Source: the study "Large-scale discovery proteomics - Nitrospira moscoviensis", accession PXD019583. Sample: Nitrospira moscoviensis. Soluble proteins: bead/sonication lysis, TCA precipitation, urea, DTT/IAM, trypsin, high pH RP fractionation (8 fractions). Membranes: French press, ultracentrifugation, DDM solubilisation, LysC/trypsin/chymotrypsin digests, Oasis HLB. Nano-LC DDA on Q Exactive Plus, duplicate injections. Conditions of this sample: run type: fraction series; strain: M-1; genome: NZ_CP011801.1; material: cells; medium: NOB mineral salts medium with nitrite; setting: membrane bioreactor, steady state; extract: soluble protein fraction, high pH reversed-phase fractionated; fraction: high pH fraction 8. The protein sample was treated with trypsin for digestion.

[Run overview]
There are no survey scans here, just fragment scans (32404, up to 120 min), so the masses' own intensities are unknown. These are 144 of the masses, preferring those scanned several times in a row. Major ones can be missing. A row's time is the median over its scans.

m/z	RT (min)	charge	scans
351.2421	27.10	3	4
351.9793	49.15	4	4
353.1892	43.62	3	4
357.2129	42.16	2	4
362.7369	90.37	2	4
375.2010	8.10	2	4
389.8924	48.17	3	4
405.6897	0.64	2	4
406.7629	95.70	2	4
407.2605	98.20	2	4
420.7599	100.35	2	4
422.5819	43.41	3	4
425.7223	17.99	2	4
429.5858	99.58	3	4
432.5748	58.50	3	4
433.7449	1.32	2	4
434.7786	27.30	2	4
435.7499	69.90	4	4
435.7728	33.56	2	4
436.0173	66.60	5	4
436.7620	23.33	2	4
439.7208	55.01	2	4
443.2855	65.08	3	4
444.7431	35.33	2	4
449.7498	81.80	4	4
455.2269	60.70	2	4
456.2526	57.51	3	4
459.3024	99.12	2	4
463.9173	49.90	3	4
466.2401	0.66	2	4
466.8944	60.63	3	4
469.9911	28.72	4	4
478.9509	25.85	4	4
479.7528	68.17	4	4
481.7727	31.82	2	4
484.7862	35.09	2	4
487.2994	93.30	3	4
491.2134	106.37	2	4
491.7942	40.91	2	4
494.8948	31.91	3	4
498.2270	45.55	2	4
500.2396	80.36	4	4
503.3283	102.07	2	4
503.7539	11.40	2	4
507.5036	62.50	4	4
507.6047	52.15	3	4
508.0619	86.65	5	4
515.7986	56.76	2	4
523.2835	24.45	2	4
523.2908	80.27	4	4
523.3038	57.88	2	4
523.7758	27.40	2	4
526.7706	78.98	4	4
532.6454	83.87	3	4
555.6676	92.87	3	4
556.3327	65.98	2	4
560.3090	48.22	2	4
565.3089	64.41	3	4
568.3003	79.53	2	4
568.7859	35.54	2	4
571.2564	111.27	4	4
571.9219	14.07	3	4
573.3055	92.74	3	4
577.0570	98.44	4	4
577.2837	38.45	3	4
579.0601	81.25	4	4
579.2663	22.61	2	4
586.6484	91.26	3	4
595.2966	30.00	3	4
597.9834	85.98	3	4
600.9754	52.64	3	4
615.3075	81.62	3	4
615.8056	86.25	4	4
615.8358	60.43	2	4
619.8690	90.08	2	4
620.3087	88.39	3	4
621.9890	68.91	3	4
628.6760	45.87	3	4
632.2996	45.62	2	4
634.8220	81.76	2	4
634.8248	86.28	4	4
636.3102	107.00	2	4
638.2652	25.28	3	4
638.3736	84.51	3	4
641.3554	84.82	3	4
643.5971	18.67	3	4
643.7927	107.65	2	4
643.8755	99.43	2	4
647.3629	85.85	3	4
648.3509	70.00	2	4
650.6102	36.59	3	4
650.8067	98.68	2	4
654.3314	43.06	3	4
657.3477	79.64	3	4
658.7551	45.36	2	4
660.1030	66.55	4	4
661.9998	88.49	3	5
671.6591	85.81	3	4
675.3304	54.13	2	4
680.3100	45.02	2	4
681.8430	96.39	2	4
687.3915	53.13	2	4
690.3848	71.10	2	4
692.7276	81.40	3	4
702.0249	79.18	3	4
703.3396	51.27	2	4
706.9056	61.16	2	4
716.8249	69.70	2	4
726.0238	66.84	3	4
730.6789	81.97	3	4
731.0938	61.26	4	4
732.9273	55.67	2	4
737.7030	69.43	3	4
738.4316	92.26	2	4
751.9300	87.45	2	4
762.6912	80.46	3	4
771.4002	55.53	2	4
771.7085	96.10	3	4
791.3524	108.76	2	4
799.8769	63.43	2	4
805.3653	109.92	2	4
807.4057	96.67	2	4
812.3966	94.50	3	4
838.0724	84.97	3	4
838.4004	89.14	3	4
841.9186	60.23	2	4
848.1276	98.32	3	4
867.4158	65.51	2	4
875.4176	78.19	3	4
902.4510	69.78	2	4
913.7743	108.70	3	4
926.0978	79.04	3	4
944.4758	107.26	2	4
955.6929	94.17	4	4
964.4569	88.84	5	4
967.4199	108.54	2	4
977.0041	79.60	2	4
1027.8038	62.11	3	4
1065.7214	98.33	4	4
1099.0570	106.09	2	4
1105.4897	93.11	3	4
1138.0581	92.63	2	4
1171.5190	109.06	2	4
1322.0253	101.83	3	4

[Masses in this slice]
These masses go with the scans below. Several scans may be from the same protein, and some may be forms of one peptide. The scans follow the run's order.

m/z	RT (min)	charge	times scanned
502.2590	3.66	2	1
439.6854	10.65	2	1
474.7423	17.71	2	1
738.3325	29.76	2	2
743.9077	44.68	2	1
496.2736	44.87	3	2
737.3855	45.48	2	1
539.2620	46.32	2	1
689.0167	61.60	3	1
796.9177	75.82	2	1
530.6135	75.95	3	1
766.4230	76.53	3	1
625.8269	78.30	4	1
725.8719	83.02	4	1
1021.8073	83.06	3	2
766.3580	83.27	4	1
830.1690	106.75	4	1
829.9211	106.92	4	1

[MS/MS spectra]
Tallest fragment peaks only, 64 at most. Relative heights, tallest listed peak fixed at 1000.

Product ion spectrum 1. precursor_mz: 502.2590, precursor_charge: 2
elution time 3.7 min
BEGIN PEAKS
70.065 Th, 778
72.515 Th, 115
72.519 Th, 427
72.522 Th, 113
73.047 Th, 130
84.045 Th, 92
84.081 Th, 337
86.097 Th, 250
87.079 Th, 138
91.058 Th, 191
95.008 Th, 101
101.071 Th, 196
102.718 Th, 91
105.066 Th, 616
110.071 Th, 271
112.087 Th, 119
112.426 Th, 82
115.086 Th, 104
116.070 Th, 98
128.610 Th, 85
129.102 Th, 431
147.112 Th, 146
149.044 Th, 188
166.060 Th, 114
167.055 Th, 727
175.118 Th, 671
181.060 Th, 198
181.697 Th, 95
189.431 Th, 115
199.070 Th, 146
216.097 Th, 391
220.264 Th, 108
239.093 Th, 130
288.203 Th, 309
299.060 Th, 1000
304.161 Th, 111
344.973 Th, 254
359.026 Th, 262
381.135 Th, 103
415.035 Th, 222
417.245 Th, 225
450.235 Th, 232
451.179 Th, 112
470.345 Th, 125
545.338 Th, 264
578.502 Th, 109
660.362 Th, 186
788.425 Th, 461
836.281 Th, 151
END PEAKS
Proposed sequence: SQQDKLER [99%]
Protein: TonB C-terminal domain-containing protein (NITMOv2_4545, A0A0K2GJ92)
Assignments: {"imm E-18": 84.045, "imm K-17": 84.081, "imm L/I": 86.097, "imm Q": 101.071, "imm R-17": 112.087, "y1": 175.118, "b2-17": 199.070, "b2": 216.097, "y2": 304.161, "y3": 417.245, "y7-17^2": 450.235, "y4": 545.338, "y5": 660.362, "y6": 788.425}

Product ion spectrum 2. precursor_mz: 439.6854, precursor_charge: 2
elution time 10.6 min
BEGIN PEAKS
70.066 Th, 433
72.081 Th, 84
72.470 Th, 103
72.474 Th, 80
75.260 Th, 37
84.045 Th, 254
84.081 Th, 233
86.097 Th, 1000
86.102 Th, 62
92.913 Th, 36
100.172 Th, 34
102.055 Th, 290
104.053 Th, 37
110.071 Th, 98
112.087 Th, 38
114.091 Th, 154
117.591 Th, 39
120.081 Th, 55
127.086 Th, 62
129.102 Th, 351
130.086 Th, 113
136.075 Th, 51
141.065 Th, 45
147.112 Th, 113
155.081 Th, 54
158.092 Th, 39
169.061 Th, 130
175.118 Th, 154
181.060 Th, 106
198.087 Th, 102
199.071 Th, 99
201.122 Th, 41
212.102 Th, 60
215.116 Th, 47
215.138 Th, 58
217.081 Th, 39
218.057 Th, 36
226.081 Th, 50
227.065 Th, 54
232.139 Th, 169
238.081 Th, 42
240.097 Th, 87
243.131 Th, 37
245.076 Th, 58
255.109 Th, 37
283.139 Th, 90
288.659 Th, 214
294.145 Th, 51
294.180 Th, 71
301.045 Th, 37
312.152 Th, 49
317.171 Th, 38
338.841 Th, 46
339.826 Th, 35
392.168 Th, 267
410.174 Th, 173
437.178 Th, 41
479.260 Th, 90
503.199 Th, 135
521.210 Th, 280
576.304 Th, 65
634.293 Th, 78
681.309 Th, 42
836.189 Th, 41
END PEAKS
Proposed sequence: EDLEC(cam)GR [99%]
Protein: Putative 2,5-diketo-D-gluconic acid reductase (NITMOv2_2022, A0A0K2GC65)
Assignments: {"imm E-18": 84.045, "imm L/I": 86.097, "a1": 102.055, "imm R-17": 112.087, "y1-17": 158.092, "y1": 175.118, "y2-17": 215.116, "a2": 217.081, "b2-18": 227.065, "y2": 232.139, "b2": 245.076, "y3": 392.168, "y4-18": 503.199, "y4": 521.210, "y5": 634.293}

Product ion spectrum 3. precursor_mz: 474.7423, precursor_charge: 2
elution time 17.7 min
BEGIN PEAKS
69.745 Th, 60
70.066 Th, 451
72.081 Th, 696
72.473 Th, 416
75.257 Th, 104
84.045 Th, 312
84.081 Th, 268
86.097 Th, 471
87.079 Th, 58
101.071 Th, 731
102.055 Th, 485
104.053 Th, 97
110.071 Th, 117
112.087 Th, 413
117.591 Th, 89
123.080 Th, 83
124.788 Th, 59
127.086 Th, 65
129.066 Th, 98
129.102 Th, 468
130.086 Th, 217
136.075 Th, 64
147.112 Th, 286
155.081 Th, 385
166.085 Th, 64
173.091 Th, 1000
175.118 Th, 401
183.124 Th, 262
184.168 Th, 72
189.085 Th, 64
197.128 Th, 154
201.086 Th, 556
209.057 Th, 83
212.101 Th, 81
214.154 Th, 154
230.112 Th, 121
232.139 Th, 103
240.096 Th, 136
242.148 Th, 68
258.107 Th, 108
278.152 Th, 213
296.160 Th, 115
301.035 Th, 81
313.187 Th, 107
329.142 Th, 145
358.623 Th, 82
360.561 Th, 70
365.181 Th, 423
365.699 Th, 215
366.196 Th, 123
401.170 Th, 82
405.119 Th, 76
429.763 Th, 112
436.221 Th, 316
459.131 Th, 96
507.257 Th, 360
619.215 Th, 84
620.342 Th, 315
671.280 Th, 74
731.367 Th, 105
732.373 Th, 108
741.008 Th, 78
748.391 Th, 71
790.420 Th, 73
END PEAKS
Proposed sequence: AEQLAASMK [99%]
Protein: DUF4398 domain-containing protein (NITMOv2_0279, A0A0K2G6Y9)
Assignments: {"imm E-18": 84.045, "imm K-17": 84.081, "imm L/I": 86.097, "imm Q": 101.071, "imm E": 102.055, "imm M": 104.053, "y1-18": 129.102, "y1-17": 130.086, "y1": 147.112, "a2": 173.091, "b2": 201.086, "int AAS-18": 212.101, "int AAS": 230.112, "y2": 278.152, "int QLA": 313.187, "b3": 329.142, "y3": 365.181, "y7-18^2": 365.699, "y4": 436.221, "y5": 507.257, "y6": 620.342, "y7-17": 731.367, "y7": 748.391}

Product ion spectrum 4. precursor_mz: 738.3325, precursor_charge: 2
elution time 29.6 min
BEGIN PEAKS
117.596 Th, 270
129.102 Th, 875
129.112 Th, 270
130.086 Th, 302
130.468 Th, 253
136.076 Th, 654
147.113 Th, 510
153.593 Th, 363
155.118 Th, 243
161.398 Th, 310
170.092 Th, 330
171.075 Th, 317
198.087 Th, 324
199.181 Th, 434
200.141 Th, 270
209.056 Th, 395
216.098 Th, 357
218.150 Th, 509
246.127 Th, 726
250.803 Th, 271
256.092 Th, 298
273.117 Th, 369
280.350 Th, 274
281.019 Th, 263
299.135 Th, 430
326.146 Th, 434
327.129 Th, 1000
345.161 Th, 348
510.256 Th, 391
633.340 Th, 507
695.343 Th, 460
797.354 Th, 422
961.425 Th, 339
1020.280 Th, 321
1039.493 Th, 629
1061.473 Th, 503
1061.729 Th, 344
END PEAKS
Proposed sequence: QSGAATYTADEYAK [99%]
Protein: DUF4398 domain-containing protein (NITMOv2_0279, A0A0K2G6Y9)
Assignments: {"y1-18": 129.102, "y1-17": 130.086, "imm Y": 136.076, "y1": 147.113, "b2-18": 198.087, "b2": 216.098, "y2": 218.150, "b3-17": 256.092, "b3": 273.117, "b4-18": 326.146, "b4-17": 327.129, "y4": 510.256, "y7": 797.354, "y9": 1061.473}

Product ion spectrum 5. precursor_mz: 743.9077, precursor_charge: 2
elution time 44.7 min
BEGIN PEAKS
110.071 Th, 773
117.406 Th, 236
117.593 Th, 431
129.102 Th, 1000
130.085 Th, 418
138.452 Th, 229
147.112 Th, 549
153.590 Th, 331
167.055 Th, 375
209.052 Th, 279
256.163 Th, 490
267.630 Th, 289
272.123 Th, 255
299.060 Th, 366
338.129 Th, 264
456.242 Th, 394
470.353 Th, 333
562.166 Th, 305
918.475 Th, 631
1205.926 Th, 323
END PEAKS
Proposed sequence: AALEAIKNDTEALK [90%]
Protein: DUF4398 domain-containing protein (NITMOv2_0279, A0A0K2G6Y9)
Assignments: {"y1-18": 129.102, "y1-17": 130.085, "y1": 147.112, "b3": 256.163, "b5": 456.242, "y8": 918.475}

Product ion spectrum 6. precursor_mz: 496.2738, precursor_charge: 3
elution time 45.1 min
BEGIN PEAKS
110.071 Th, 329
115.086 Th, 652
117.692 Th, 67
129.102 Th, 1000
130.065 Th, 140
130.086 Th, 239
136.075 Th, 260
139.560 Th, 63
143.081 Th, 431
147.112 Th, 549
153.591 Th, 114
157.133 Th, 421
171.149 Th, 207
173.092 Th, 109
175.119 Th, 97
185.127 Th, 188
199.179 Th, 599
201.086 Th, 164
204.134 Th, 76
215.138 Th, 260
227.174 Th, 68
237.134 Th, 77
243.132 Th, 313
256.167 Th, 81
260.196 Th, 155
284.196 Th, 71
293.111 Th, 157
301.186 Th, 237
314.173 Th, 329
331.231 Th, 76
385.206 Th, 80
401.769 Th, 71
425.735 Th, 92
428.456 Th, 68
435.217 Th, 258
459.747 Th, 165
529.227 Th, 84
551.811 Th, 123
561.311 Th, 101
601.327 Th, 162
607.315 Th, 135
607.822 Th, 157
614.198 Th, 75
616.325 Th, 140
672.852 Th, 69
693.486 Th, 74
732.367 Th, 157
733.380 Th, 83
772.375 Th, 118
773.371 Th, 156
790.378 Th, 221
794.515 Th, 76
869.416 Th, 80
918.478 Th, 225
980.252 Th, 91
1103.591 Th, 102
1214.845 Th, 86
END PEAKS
Same neutral mass as scan 5, at another charge and at about the same time. Recurring here: that scan's b3, y1 and y8.
Proposed sequence: AALEAIKNDTEALK [99%]
Protein: DUF4398 domain-containing protein (NITMOv2_0279, A0A0K2G6Y9)
Assignments: {"a2": 115.086, "y1-18": 129.102, "y1-17": 130.086, "b2": 143.081, "y1": 147.112, "b3": 256.167, "y2": 260.196, "y3": 331.231, "b4": 385.206, "y8^2": 459.747, "y10^2": 551.811, "y11-18^2": 607.315, "y11-17^2": 607.822, "y11^2": 616.325, "y7-18": 772.375, "y7-17": 773.371, "y8": 918.478}

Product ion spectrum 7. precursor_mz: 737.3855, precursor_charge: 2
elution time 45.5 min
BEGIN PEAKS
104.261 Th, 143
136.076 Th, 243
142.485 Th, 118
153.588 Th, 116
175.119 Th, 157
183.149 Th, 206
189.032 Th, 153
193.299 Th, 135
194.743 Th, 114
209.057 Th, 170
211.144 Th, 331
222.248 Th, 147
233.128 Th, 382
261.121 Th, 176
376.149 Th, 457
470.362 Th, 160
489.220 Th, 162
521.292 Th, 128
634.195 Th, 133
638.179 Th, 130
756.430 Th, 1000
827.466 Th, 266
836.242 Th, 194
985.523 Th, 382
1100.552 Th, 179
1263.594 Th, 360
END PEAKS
Proposed sequence: LPYDGTAPVGTQVR [90%]
Protein: Putative 2,5-diketo-D-gluconic acid reductase (NITMOv2_2022, A0A0K2GC65)
Assignments: {"imm Y": 136.076, "y1": 175.119, "a2": 183.149, "b2": 211.144, "int PY-28": 233.128, "int PY": 261.121, "int PYD": 376.149, "y7": 756.430, "y8": 827.466, "y10": 985.523, "y11": 1100.552}

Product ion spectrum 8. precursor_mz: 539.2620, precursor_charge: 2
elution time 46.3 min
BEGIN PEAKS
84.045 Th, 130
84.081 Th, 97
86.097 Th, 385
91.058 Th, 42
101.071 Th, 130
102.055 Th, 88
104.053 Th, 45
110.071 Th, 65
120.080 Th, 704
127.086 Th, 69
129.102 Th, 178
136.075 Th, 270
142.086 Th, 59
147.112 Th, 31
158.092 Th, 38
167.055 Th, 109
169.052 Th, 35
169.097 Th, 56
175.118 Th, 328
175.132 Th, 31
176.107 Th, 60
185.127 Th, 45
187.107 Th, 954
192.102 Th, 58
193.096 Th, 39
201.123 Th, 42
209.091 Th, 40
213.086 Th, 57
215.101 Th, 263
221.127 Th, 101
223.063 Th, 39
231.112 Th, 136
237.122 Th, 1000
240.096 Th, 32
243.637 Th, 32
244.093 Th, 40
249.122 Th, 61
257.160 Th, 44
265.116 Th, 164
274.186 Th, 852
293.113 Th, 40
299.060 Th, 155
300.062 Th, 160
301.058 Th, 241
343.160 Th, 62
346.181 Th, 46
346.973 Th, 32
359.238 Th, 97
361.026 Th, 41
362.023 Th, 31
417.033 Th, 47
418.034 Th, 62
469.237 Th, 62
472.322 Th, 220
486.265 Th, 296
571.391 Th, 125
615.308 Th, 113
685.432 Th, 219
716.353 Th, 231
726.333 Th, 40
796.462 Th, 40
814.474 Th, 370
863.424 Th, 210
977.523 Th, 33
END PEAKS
Proposed sequence: DVFTEPDVR [99%]
Protein: Putative 2,5-diketo-D-gluconic acid reductase (NITMOv2_2022, A0A0K2GC65)
Assignments: {"imm E-18": 84.045, "imm E": 102.055, "imm F": 120.080, "y1-17": 158.092, "y1": 175.118, "a2": 187.107, "int PD": 213.086, "b2": 215.101, "int FT-28": 221.127, "int FT-18": 231.112, "y4^2": 243.637, "int FT": 249.122, "y2-17": 257.160, "y2": 274.186, "y4-17": 469.237, "y4": 486.265, "y5": 615.308, "y6": 716.353, "y7": 863.424}
Probably mixed in: TYENVIAIR (2+), giving b2 265.116, y3 359.238, y4 472.322, y5 571.391, y6 685.432, y7 814.474

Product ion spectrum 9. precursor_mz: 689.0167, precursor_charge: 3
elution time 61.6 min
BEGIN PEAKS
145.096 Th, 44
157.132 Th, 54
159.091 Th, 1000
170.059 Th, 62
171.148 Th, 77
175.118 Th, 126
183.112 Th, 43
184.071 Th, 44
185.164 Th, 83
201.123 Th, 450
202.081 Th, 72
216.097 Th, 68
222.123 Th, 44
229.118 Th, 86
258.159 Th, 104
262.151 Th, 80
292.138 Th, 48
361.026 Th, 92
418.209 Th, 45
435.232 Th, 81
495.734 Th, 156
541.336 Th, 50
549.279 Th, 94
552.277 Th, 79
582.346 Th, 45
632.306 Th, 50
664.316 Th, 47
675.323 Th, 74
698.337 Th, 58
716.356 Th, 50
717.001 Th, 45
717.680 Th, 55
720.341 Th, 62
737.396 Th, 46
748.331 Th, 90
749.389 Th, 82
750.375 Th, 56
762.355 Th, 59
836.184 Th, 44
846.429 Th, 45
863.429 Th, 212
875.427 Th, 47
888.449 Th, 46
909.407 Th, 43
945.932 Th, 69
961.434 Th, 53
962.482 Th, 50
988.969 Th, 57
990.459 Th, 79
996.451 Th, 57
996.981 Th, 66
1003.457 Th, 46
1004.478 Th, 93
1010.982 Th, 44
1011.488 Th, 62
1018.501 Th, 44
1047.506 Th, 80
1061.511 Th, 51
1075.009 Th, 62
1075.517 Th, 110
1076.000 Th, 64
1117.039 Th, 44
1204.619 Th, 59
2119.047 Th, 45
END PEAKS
Proposed sequence: DLSASHHIELVNSLNPYR [99%]
Protein: Threonine synthase (thrC, A0A0K2GIS5)
Assignments: {"y1": 175.118, "a2": 201.123, "b2": 229.118, "y3-17": 418.209, "y3": 435.232, "b9^2": 495.734, "y4": 549.279, "b10^2": 552.277, "a7": 720.341, "b7": 748.331, "y6": 749.389, "b14-17^2": 750.375, "y7": 863.429, "b9": 990.459, "y10": 1204.619}

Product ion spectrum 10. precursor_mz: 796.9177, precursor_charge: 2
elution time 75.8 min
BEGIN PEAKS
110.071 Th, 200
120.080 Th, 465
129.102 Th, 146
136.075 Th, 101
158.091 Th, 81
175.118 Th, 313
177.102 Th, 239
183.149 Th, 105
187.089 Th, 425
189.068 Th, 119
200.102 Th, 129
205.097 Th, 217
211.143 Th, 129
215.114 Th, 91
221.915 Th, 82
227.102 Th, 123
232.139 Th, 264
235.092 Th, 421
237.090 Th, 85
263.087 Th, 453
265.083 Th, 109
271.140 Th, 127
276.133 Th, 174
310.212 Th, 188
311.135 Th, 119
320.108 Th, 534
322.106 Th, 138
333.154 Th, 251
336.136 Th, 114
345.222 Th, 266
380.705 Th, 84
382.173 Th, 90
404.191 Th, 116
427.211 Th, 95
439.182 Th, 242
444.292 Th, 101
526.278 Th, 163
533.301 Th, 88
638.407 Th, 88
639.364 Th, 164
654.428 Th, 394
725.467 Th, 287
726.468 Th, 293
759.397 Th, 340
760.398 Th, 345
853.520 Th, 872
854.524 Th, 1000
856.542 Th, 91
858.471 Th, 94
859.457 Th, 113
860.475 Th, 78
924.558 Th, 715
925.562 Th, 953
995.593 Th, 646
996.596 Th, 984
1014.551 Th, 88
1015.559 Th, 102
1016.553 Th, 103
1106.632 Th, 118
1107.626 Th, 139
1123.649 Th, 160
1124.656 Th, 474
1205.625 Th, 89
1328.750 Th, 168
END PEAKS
Proposed sequence: MMGFQAAGAAPIVLGR as its M+3 isotope [99%]
Protein: Threonine synthase (thrC, A0A0K2GIS5)
Assignments: {"imm F": 120.080, "y1-17": 158.091, "y1": 175.118, "int AAG": 200.102, "y2-17": 215.114, "y2": 232.139, "a2": 235.092, "b2": 263.087, "int QAA": 271.140, "int PIV": 310.212, "b3": 320.108, "int GFQ": 333.154, "int MGF": 336.136, "y3": 345.222, "int GFQA": 404.191, "y4": 444.292, "y6": 654.428, "y7": 725.467, "y7 isotope": 726.468, "y9": 853.520, "y9 isotope": 854.524, "y10": 924.558, "y10 isotope": 925.562, "y11": 995.593, "y11 isotope": 996.596, "y12-17": 1106.632, "y12-17 isotope": 1107.626, "y12": 1123.649, "y12 isotope": 1124.656}

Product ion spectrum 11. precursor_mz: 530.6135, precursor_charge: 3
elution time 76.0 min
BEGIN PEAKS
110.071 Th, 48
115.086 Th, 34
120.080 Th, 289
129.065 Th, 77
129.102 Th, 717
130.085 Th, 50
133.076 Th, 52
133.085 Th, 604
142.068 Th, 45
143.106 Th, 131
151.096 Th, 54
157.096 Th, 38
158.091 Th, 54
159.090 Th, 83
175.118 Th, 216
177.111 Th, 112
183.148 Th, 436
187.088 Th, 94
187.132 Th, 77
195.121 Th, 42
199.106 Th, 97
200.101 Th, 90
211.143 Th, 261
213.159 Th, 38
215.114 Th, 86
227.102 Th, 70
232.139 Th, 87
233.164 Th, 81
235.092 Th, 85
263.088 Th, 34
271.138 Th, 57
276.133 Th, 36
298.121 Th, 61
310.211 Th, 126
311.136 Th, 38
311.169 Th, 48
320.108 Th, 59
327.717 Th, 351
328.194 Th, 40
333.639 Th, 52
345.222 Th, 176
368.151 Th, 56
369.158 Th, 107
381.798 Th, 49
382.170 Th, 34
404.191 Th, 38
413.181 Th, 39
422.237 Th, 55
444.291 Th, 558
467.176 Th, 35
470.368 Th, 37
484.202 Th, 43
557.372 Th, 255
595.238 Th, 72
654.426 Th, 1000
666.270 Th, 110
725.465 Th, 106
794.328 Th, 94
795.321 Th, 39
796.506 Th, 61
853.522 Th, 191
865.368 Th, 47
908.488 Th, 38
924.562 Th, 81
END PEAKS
Proposed sequence: MMGFQAAGAAPIVLGR [99%]
Protein: Threonine synthase (thrC, A0A0K2GIS5)
Assignments: {"imm F": 120.080, "int AG": 129.065, "y1-17": 158.091, "y1": 175.118, "int PI-28": 183.148, "int QA": 200.101, "int PI": 211.143, "int IV": 213.159, "y2-17": 215.114, "y2": 232.139, "a2": 235.092, "b2": 263.088, "int QAA": 271.138, "int FQ": 276.133, "int PIV": 310.211, "b3": 320.108, "y6^2": 327.717, "y3-17": 328.194, "y3": 345.222, "int GFQA": 404.191, "y4": 444.291, "b4": 467.176, "y5": 557.372, "b5": 595.238, "y6": 654.426, "b6": 666.270, "y7": 725.465, "b8": 794.328, "y8": 796.506, "y9": 853.522, "b9": 865.368, "y10": 924.562}

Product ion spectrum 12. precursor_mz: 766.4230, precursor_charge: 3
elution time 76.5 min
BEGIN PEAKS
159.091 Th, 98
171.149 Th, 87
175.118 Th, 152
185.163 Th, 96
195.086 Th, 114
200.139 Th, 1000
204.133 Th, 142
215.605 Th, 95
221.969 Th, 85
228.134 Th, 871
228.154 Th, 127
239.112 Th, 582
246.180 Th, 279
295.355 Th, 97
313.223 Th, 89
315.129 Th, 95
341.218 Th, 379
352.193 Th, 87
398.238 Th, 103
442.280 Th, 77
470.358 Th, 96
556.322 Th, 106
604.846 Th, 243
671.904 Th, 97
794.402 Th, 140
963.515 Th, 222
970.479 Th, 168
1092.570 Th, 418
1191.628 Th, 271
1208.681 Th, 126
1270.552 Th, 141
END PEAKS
Proposed sequence: no peptide assigned

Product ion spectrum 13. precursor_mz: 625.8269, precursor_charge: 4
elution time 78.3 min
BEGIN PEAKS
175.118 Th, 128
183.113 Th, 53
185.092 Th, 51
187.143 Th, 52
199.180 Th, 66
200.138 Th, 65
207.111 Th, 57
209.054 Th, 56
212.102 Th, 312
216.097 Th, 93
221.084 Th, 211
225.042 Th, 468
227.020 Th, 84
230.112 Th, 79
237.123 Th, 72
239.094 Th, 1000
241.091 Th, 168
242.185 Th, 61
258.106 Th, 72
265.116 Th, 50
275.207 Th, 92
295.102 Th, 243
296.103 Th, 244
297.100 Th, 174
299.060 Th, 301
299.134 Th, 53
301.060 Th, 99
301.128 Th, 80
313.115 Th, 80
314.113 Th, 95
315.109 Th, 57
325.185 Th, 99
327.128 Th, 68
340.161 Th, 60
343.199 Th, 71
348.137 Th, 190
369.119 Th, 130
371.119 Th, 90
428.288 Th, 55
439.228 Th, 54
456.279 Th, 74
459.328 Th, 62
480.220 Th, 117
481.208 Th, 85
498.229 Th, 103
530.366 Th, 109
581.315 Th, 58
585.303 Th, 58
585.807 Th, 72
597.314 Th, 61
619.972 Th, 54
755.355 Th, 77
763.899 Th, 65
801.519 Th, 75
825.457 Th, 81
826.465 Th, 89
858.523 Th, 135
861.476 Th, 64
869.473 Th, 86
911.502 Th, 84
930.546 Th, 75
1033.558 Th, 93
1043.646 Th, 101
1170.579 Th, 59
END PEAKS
Proposed sequence: QSGAATYTADEYAKLEGTLAALKK [90%]
Protein: DUF4398 domain-containing protein (NITMOv2_0279, A0A0K2G6Y9)
Assignments: {"b2": 216.097, "y2": 275.207, "b4-17": 327.128, "y4": 459.328, "b6-18": 498.229, "y5": 530.366, "y8": 801.519, "y15^2": 825.457, "y17^2": 911.502, "y9": 930.546, "y10": 1043.646}

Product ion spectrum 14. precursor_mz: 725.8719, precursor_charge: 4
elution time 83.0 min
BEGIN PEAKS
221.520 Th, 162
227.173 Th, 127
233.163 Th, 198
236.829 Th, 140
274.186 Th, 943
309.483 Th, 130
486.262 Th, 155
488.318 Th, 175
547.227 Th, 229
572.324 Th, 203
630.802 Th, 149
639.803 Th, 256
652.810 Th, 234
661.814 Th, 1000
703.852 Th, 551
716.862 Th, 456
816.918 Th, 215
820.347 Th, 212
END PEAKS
Proposed sequence: AHHILYQGFSLLTANRDVFTEPDVR as its M+1 isotope [50%]; alternatively AHHILYQ(deam)GFSLLTANRDVFTEPDVR [5%]
Protein: Putative 2,5-diketo-D-gluconic acid reductase (NITMOv2_2022, A0A0K2GC65), if the peptide is right
Assignments (top candidate): {"y2": 274.186, "y4": 486.262, "b5": 572.324, "y14^2": 816.918}

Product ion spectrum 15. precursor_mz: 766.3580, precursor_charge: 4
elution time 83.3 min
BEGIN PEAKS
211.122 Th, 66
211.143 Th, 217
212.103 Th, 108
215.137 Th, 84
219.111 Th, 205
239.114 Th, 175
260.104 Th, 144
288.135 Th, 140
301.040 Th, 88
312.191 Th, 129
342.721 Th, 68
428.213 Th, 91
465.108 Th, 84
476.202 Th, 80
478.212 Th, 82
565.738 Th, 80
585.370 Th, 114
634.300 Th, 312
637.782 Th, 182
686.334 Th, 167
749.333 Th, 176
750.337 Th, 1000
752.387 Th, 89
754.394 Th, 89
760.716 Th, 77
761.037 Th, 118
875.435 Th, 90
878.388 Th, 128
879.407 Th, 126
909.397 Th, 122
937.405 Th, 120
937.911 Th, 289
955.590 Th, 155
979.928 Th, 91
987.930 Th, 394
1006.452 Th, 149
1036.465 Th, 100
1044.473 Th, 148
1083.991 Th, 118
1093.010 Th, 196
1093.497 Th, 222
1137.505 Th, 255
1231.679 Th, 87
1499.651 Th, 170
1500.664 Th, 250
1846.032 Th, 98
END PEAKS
Proposed sequence: FAMQVGMLPLTGTTDPQHMKEDLEC(cam)GR [90%]
Protein: Putative 2,5-diketo-D-gluconic acid reductase (NITMOv2_2022, A0A0K2GC65)
Assignments: {"int LP": 211.143, "int LT": 215.137, "b2": 219.111, "int MQ": 260.104, "int VGM": 288.135, "int PLT": 312.191, "b4": 478.212, "b6": 634.300, "y10^2": 637.782, "y6": 749.333, "y12^2": 750.337, "y16^2": 937.405, "y17^2": 987.930, "y8": 1006.452, "y18^2": 1044.473, "y19-18^2": 1083.991, "y19^2": 1093.010, "y9": 1137.505, "y12": 1499.651, "y12 isotope": 1500.664}

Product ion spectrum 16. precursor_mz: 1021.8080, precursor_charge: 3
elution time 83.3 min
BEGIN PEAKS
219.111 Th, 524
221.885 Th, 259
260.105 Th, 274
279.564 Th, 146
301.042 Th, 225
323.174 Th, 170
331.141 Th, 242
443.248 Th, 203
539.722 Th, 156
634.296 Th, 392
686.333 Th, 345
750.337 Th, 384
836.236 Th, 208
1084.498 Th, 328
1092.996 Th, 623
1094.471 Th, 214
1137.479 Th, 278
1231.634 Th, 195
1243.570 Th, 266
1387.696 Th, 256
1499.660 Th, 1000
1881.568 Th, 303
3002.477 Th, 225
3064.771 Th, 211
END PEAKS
Proposed sequence: FAMQVGMLPLTGTTDPQHMKEDLEC(cam)GR as its M+1 isotope [60%]
Protein: Putative 2,5-diketo-D-gluconic acid reductase (NITMOv2_2022, A0A0K2GC65), if the peptide is right
Assignments: {"b2": 219.111, "int MQ": 260.105, "int AMQ": 331.141, "b6": 634.296, "y12^2": 750.337, "y19^2": 1092.996, "y22^2": 1243.570, "y12": 1499.660}

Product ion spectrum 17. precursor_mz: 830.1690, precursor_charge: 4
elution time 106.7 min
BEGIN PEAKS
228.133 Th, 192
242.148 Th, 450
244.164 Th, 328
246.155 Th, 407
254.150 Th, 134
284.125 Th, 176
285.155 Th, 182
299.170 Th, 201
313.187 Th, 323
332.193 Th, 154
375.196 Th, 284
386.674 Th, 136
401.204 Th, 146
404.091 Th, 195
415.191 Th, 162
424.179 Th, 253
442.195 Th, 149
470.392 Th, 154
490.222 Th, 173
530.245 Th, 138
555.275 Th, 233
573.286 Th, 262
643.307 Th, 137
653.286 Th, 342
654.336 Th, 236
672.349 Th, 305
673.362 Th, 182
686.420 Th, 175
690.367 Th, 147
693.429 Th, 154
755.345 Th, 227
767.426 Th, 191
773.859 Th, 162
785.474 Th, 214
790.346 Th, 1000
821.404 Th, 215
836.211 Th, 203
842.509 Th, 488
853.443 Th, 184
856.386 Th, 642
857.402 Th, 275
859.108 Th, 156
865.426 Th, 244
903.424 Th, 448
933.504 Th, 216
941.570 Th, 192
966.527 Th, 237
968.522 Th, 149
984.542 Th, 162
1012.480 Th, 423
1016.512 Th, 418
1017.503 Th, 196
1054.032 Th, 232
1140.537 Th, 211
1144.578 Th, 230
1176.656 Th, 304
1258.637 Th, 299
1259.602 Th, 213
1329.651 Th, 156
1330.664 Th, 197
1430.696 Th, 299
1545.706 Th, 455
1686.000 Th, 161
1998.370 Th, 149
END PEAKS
Proposed sequence: EATTGLVLQAVQAGFTAIDTANQLIHYDEAR as its M+1 isotope [50%]; alternatively EATTGLVLQAVQ(deam)AGFTAIDTANQLIHYDEAR [45%]
Protein: Putative 2,5-diketo-D-gluconic acid reductase (NITMOv2_2022, A0A0K2GC65)
Assignments (top candidate): {"int VQ": 228.133, "int LQ": 242.148, "y2": 246.155, "b3-18": 284.125, "int QAV": 299.170, "int LQA": 313.187, "y3": 375.196, "y6-18^2": 386.674, "int TAID": 401.204, "int TANQ": 415.191, "b5-18": 442.195, "y4": 490.222, "b6-18": 555.275, "b6": 573.286, "y5": 653.286, "b7-18": 654.336, "b7": 672.349, "b8-18": 767.426, "y6": 790.346, "y14-17^2": 821.404, "y15^2": 865.426, "y7": 903.424, "b10-18": 966.527, "b10": 984.542, "y8": 1016.512, "y9": 1144.578, "y11": 1329.651, "y11 isotope": 1330.664, "y12": 1430.696, "y13": 1545.706}

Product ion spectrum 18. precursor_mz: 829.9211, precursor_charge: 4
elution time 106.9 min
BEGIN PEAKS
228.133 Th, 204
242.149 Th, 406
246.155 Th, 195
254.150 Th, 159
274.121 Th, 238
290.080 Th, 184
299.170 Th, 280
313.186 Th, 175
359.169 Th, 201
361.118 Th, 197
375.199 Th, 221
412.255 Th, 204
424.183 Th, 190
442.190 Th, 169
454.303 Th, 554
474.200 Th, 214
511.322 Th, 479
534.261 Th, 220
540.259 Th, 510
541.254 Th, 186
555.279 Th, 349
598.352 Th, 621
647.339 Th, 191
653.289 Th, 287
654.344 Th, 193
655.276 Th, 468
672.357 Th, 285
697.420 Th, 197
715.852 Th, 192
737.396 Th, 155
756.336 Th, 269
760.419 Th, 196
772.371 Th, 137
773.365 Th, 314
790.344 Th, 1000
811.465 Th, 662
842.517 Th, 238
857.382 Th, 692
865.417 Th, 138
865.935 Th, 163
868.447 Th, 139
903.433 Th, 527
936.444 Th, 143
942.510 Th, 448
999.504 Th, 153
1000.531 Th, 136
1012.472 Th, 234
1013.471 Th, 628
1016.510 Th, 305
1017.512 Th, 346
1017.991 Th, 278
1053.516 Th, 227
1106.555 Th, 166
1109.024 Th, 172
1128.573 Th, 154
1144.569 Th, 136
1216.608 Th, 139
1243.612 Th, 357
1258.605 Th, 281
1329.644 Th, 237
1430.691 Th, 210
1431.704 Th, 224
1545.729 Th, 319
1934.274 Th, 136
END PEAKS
Proposed sequence: EATTGLVLQAVQAGFTAIDTANQLIHYDEAR [99%]
Protein: Putative 2,5-diketo-D-gluconic acid reductase (NITMOv2_2022, A0A0K2GC65)
Assignments: {"y2": 246.155, "int QAV": 299.170, "int LQA": 313.186, "y3": 375.199, "int VLQA": 412.255, "b5-18": 442.190, "int LVLQ": 454.303, "b6-18": 555.279, "y5": 653.289, "b7-18": 654.344, "b7": 672.357, "y12^2": 715.852, "y13^2": 773.365, "y6": 790.344, "y15^2": 865.417, "y7": 903.433, "y8-17": 999.504, "y8": 1016.510, "y8 isotope": 1017.512, "y18^2": 1017.991, "y19^2": 1053.516, "y20-17^2": 1109.024, "y9": 1144.569, "y10": 1258.605, "y11": 1329.644, "y12": 1430.691, "y12 isotope": 1431.704, "y13": 1545.729}

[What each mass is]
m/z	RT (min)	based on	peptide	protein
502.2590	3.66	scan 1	SQQDKLER	TonB C-terminal domain-containing protein (A0A0K2GJ92)
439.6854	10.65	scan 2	EDLEC(cam)GR	Putative 2,5-diketo-D-gluconic acid reductase (A0A0K2GC65)
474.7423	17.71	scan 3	AEQLAASMK	DUF4398 domain-containing protein (A0A0K2G6Y9)
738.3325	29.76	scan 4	QSGAATYTADEYAK	DUF4398 domain-containing protein (A0A0K2G6Y9)
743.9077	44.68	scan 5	AALEAIKNDTEALK	DUF4398 domain-containing protein (A0A0K2G6Y9)
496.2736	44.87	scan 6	AALEAIKNDTEALK	DUF4398 domain-containing protein (A0A0K2G6Y9)
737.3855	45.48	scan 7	LPYDGTAPVGTQVR	Putative 2,5-diketo-D-gluconic acid reductase (A0A0K2GC65)
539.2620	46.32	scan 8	DVFTEPDVR	Putative 2,5-diketo-D-gluconic acid reductase (A0A0K2GC65)
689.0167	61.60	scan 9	DLSASHHIELVNSLNPYR	thrC
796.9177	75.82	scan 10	MMGFQAAGAAPIVLGR as its M+3 isotope	thrC
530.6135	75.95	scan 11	MMGFQAAGAAPIVLGR	thrC
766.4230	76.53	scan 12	unassigned	-
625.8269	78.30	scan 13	QSGAATYTADEYAKLEGTLAALKK	DUF4398 domain-containing protein (A0A0K2G6Y9)
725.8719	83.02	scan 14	AHHILYQGFSLLTANRDVFTEPDVR as its M+1 isotope (uncertain)	Putative 2,5-diketo-D-gluconic acid reductase (A0A0K2GC65), if the peptide is right
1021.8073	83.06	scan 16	FAMQVGMLPLTGTTDPQHMKEDLEC(cam)GR as its M+1 isotope (uncertain)	Putative 2,5-diketo-D-gluconic acid reductase (A0A0K2GC65), if the peptide is right
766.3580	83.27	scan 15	FAMQVGMLPLTGTTDPQHMKEDLEC(cam)GR	Putative 2,5-diketo-D-gluconic acid reductase (A0A0K2GC65)
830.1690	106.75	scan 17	EATTGLVLQAVQAGFTAIDTANQLIHYDEAR as its M+1 isotope (uncertain)	Putative 2,5-diketo-D-gluconic acid reductase (A0A0K2GC65)
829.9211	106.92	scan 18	EATTGLVLQAVQAGFTAIDTANQLIHYDEAR	Putative 2,5-diketo-D-gluconic acid reductase (A0A0K2GC65)

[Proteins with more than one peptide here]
- Scans 2, 7, 8, 15, 17 and 18: 5 peptides of Putative 2,5-diketo-D-gluconic acid reductase (NITMOv2_2022, A0A0K2GC65). These scans cover residues 23-53, 87-100, 212-220 and 237-263 of its 279 residues. Scans 14 and 16 may belong here too.
- Scans 3, 4, 5, 6 and 13: 4 peptides of DUF4398 domain-containing protein (NITMOv2_0279, A0A0K2G6Y9). These scans cover residues 41-64, 82-90 and 139-152 of its 206 residues.
- Scans 9, 10 and 11: 2 peptides of Threonine synthase (thrC, A0A0K2GIS5). These scans cover residues 145-162 and 216-231 of its 352 residues.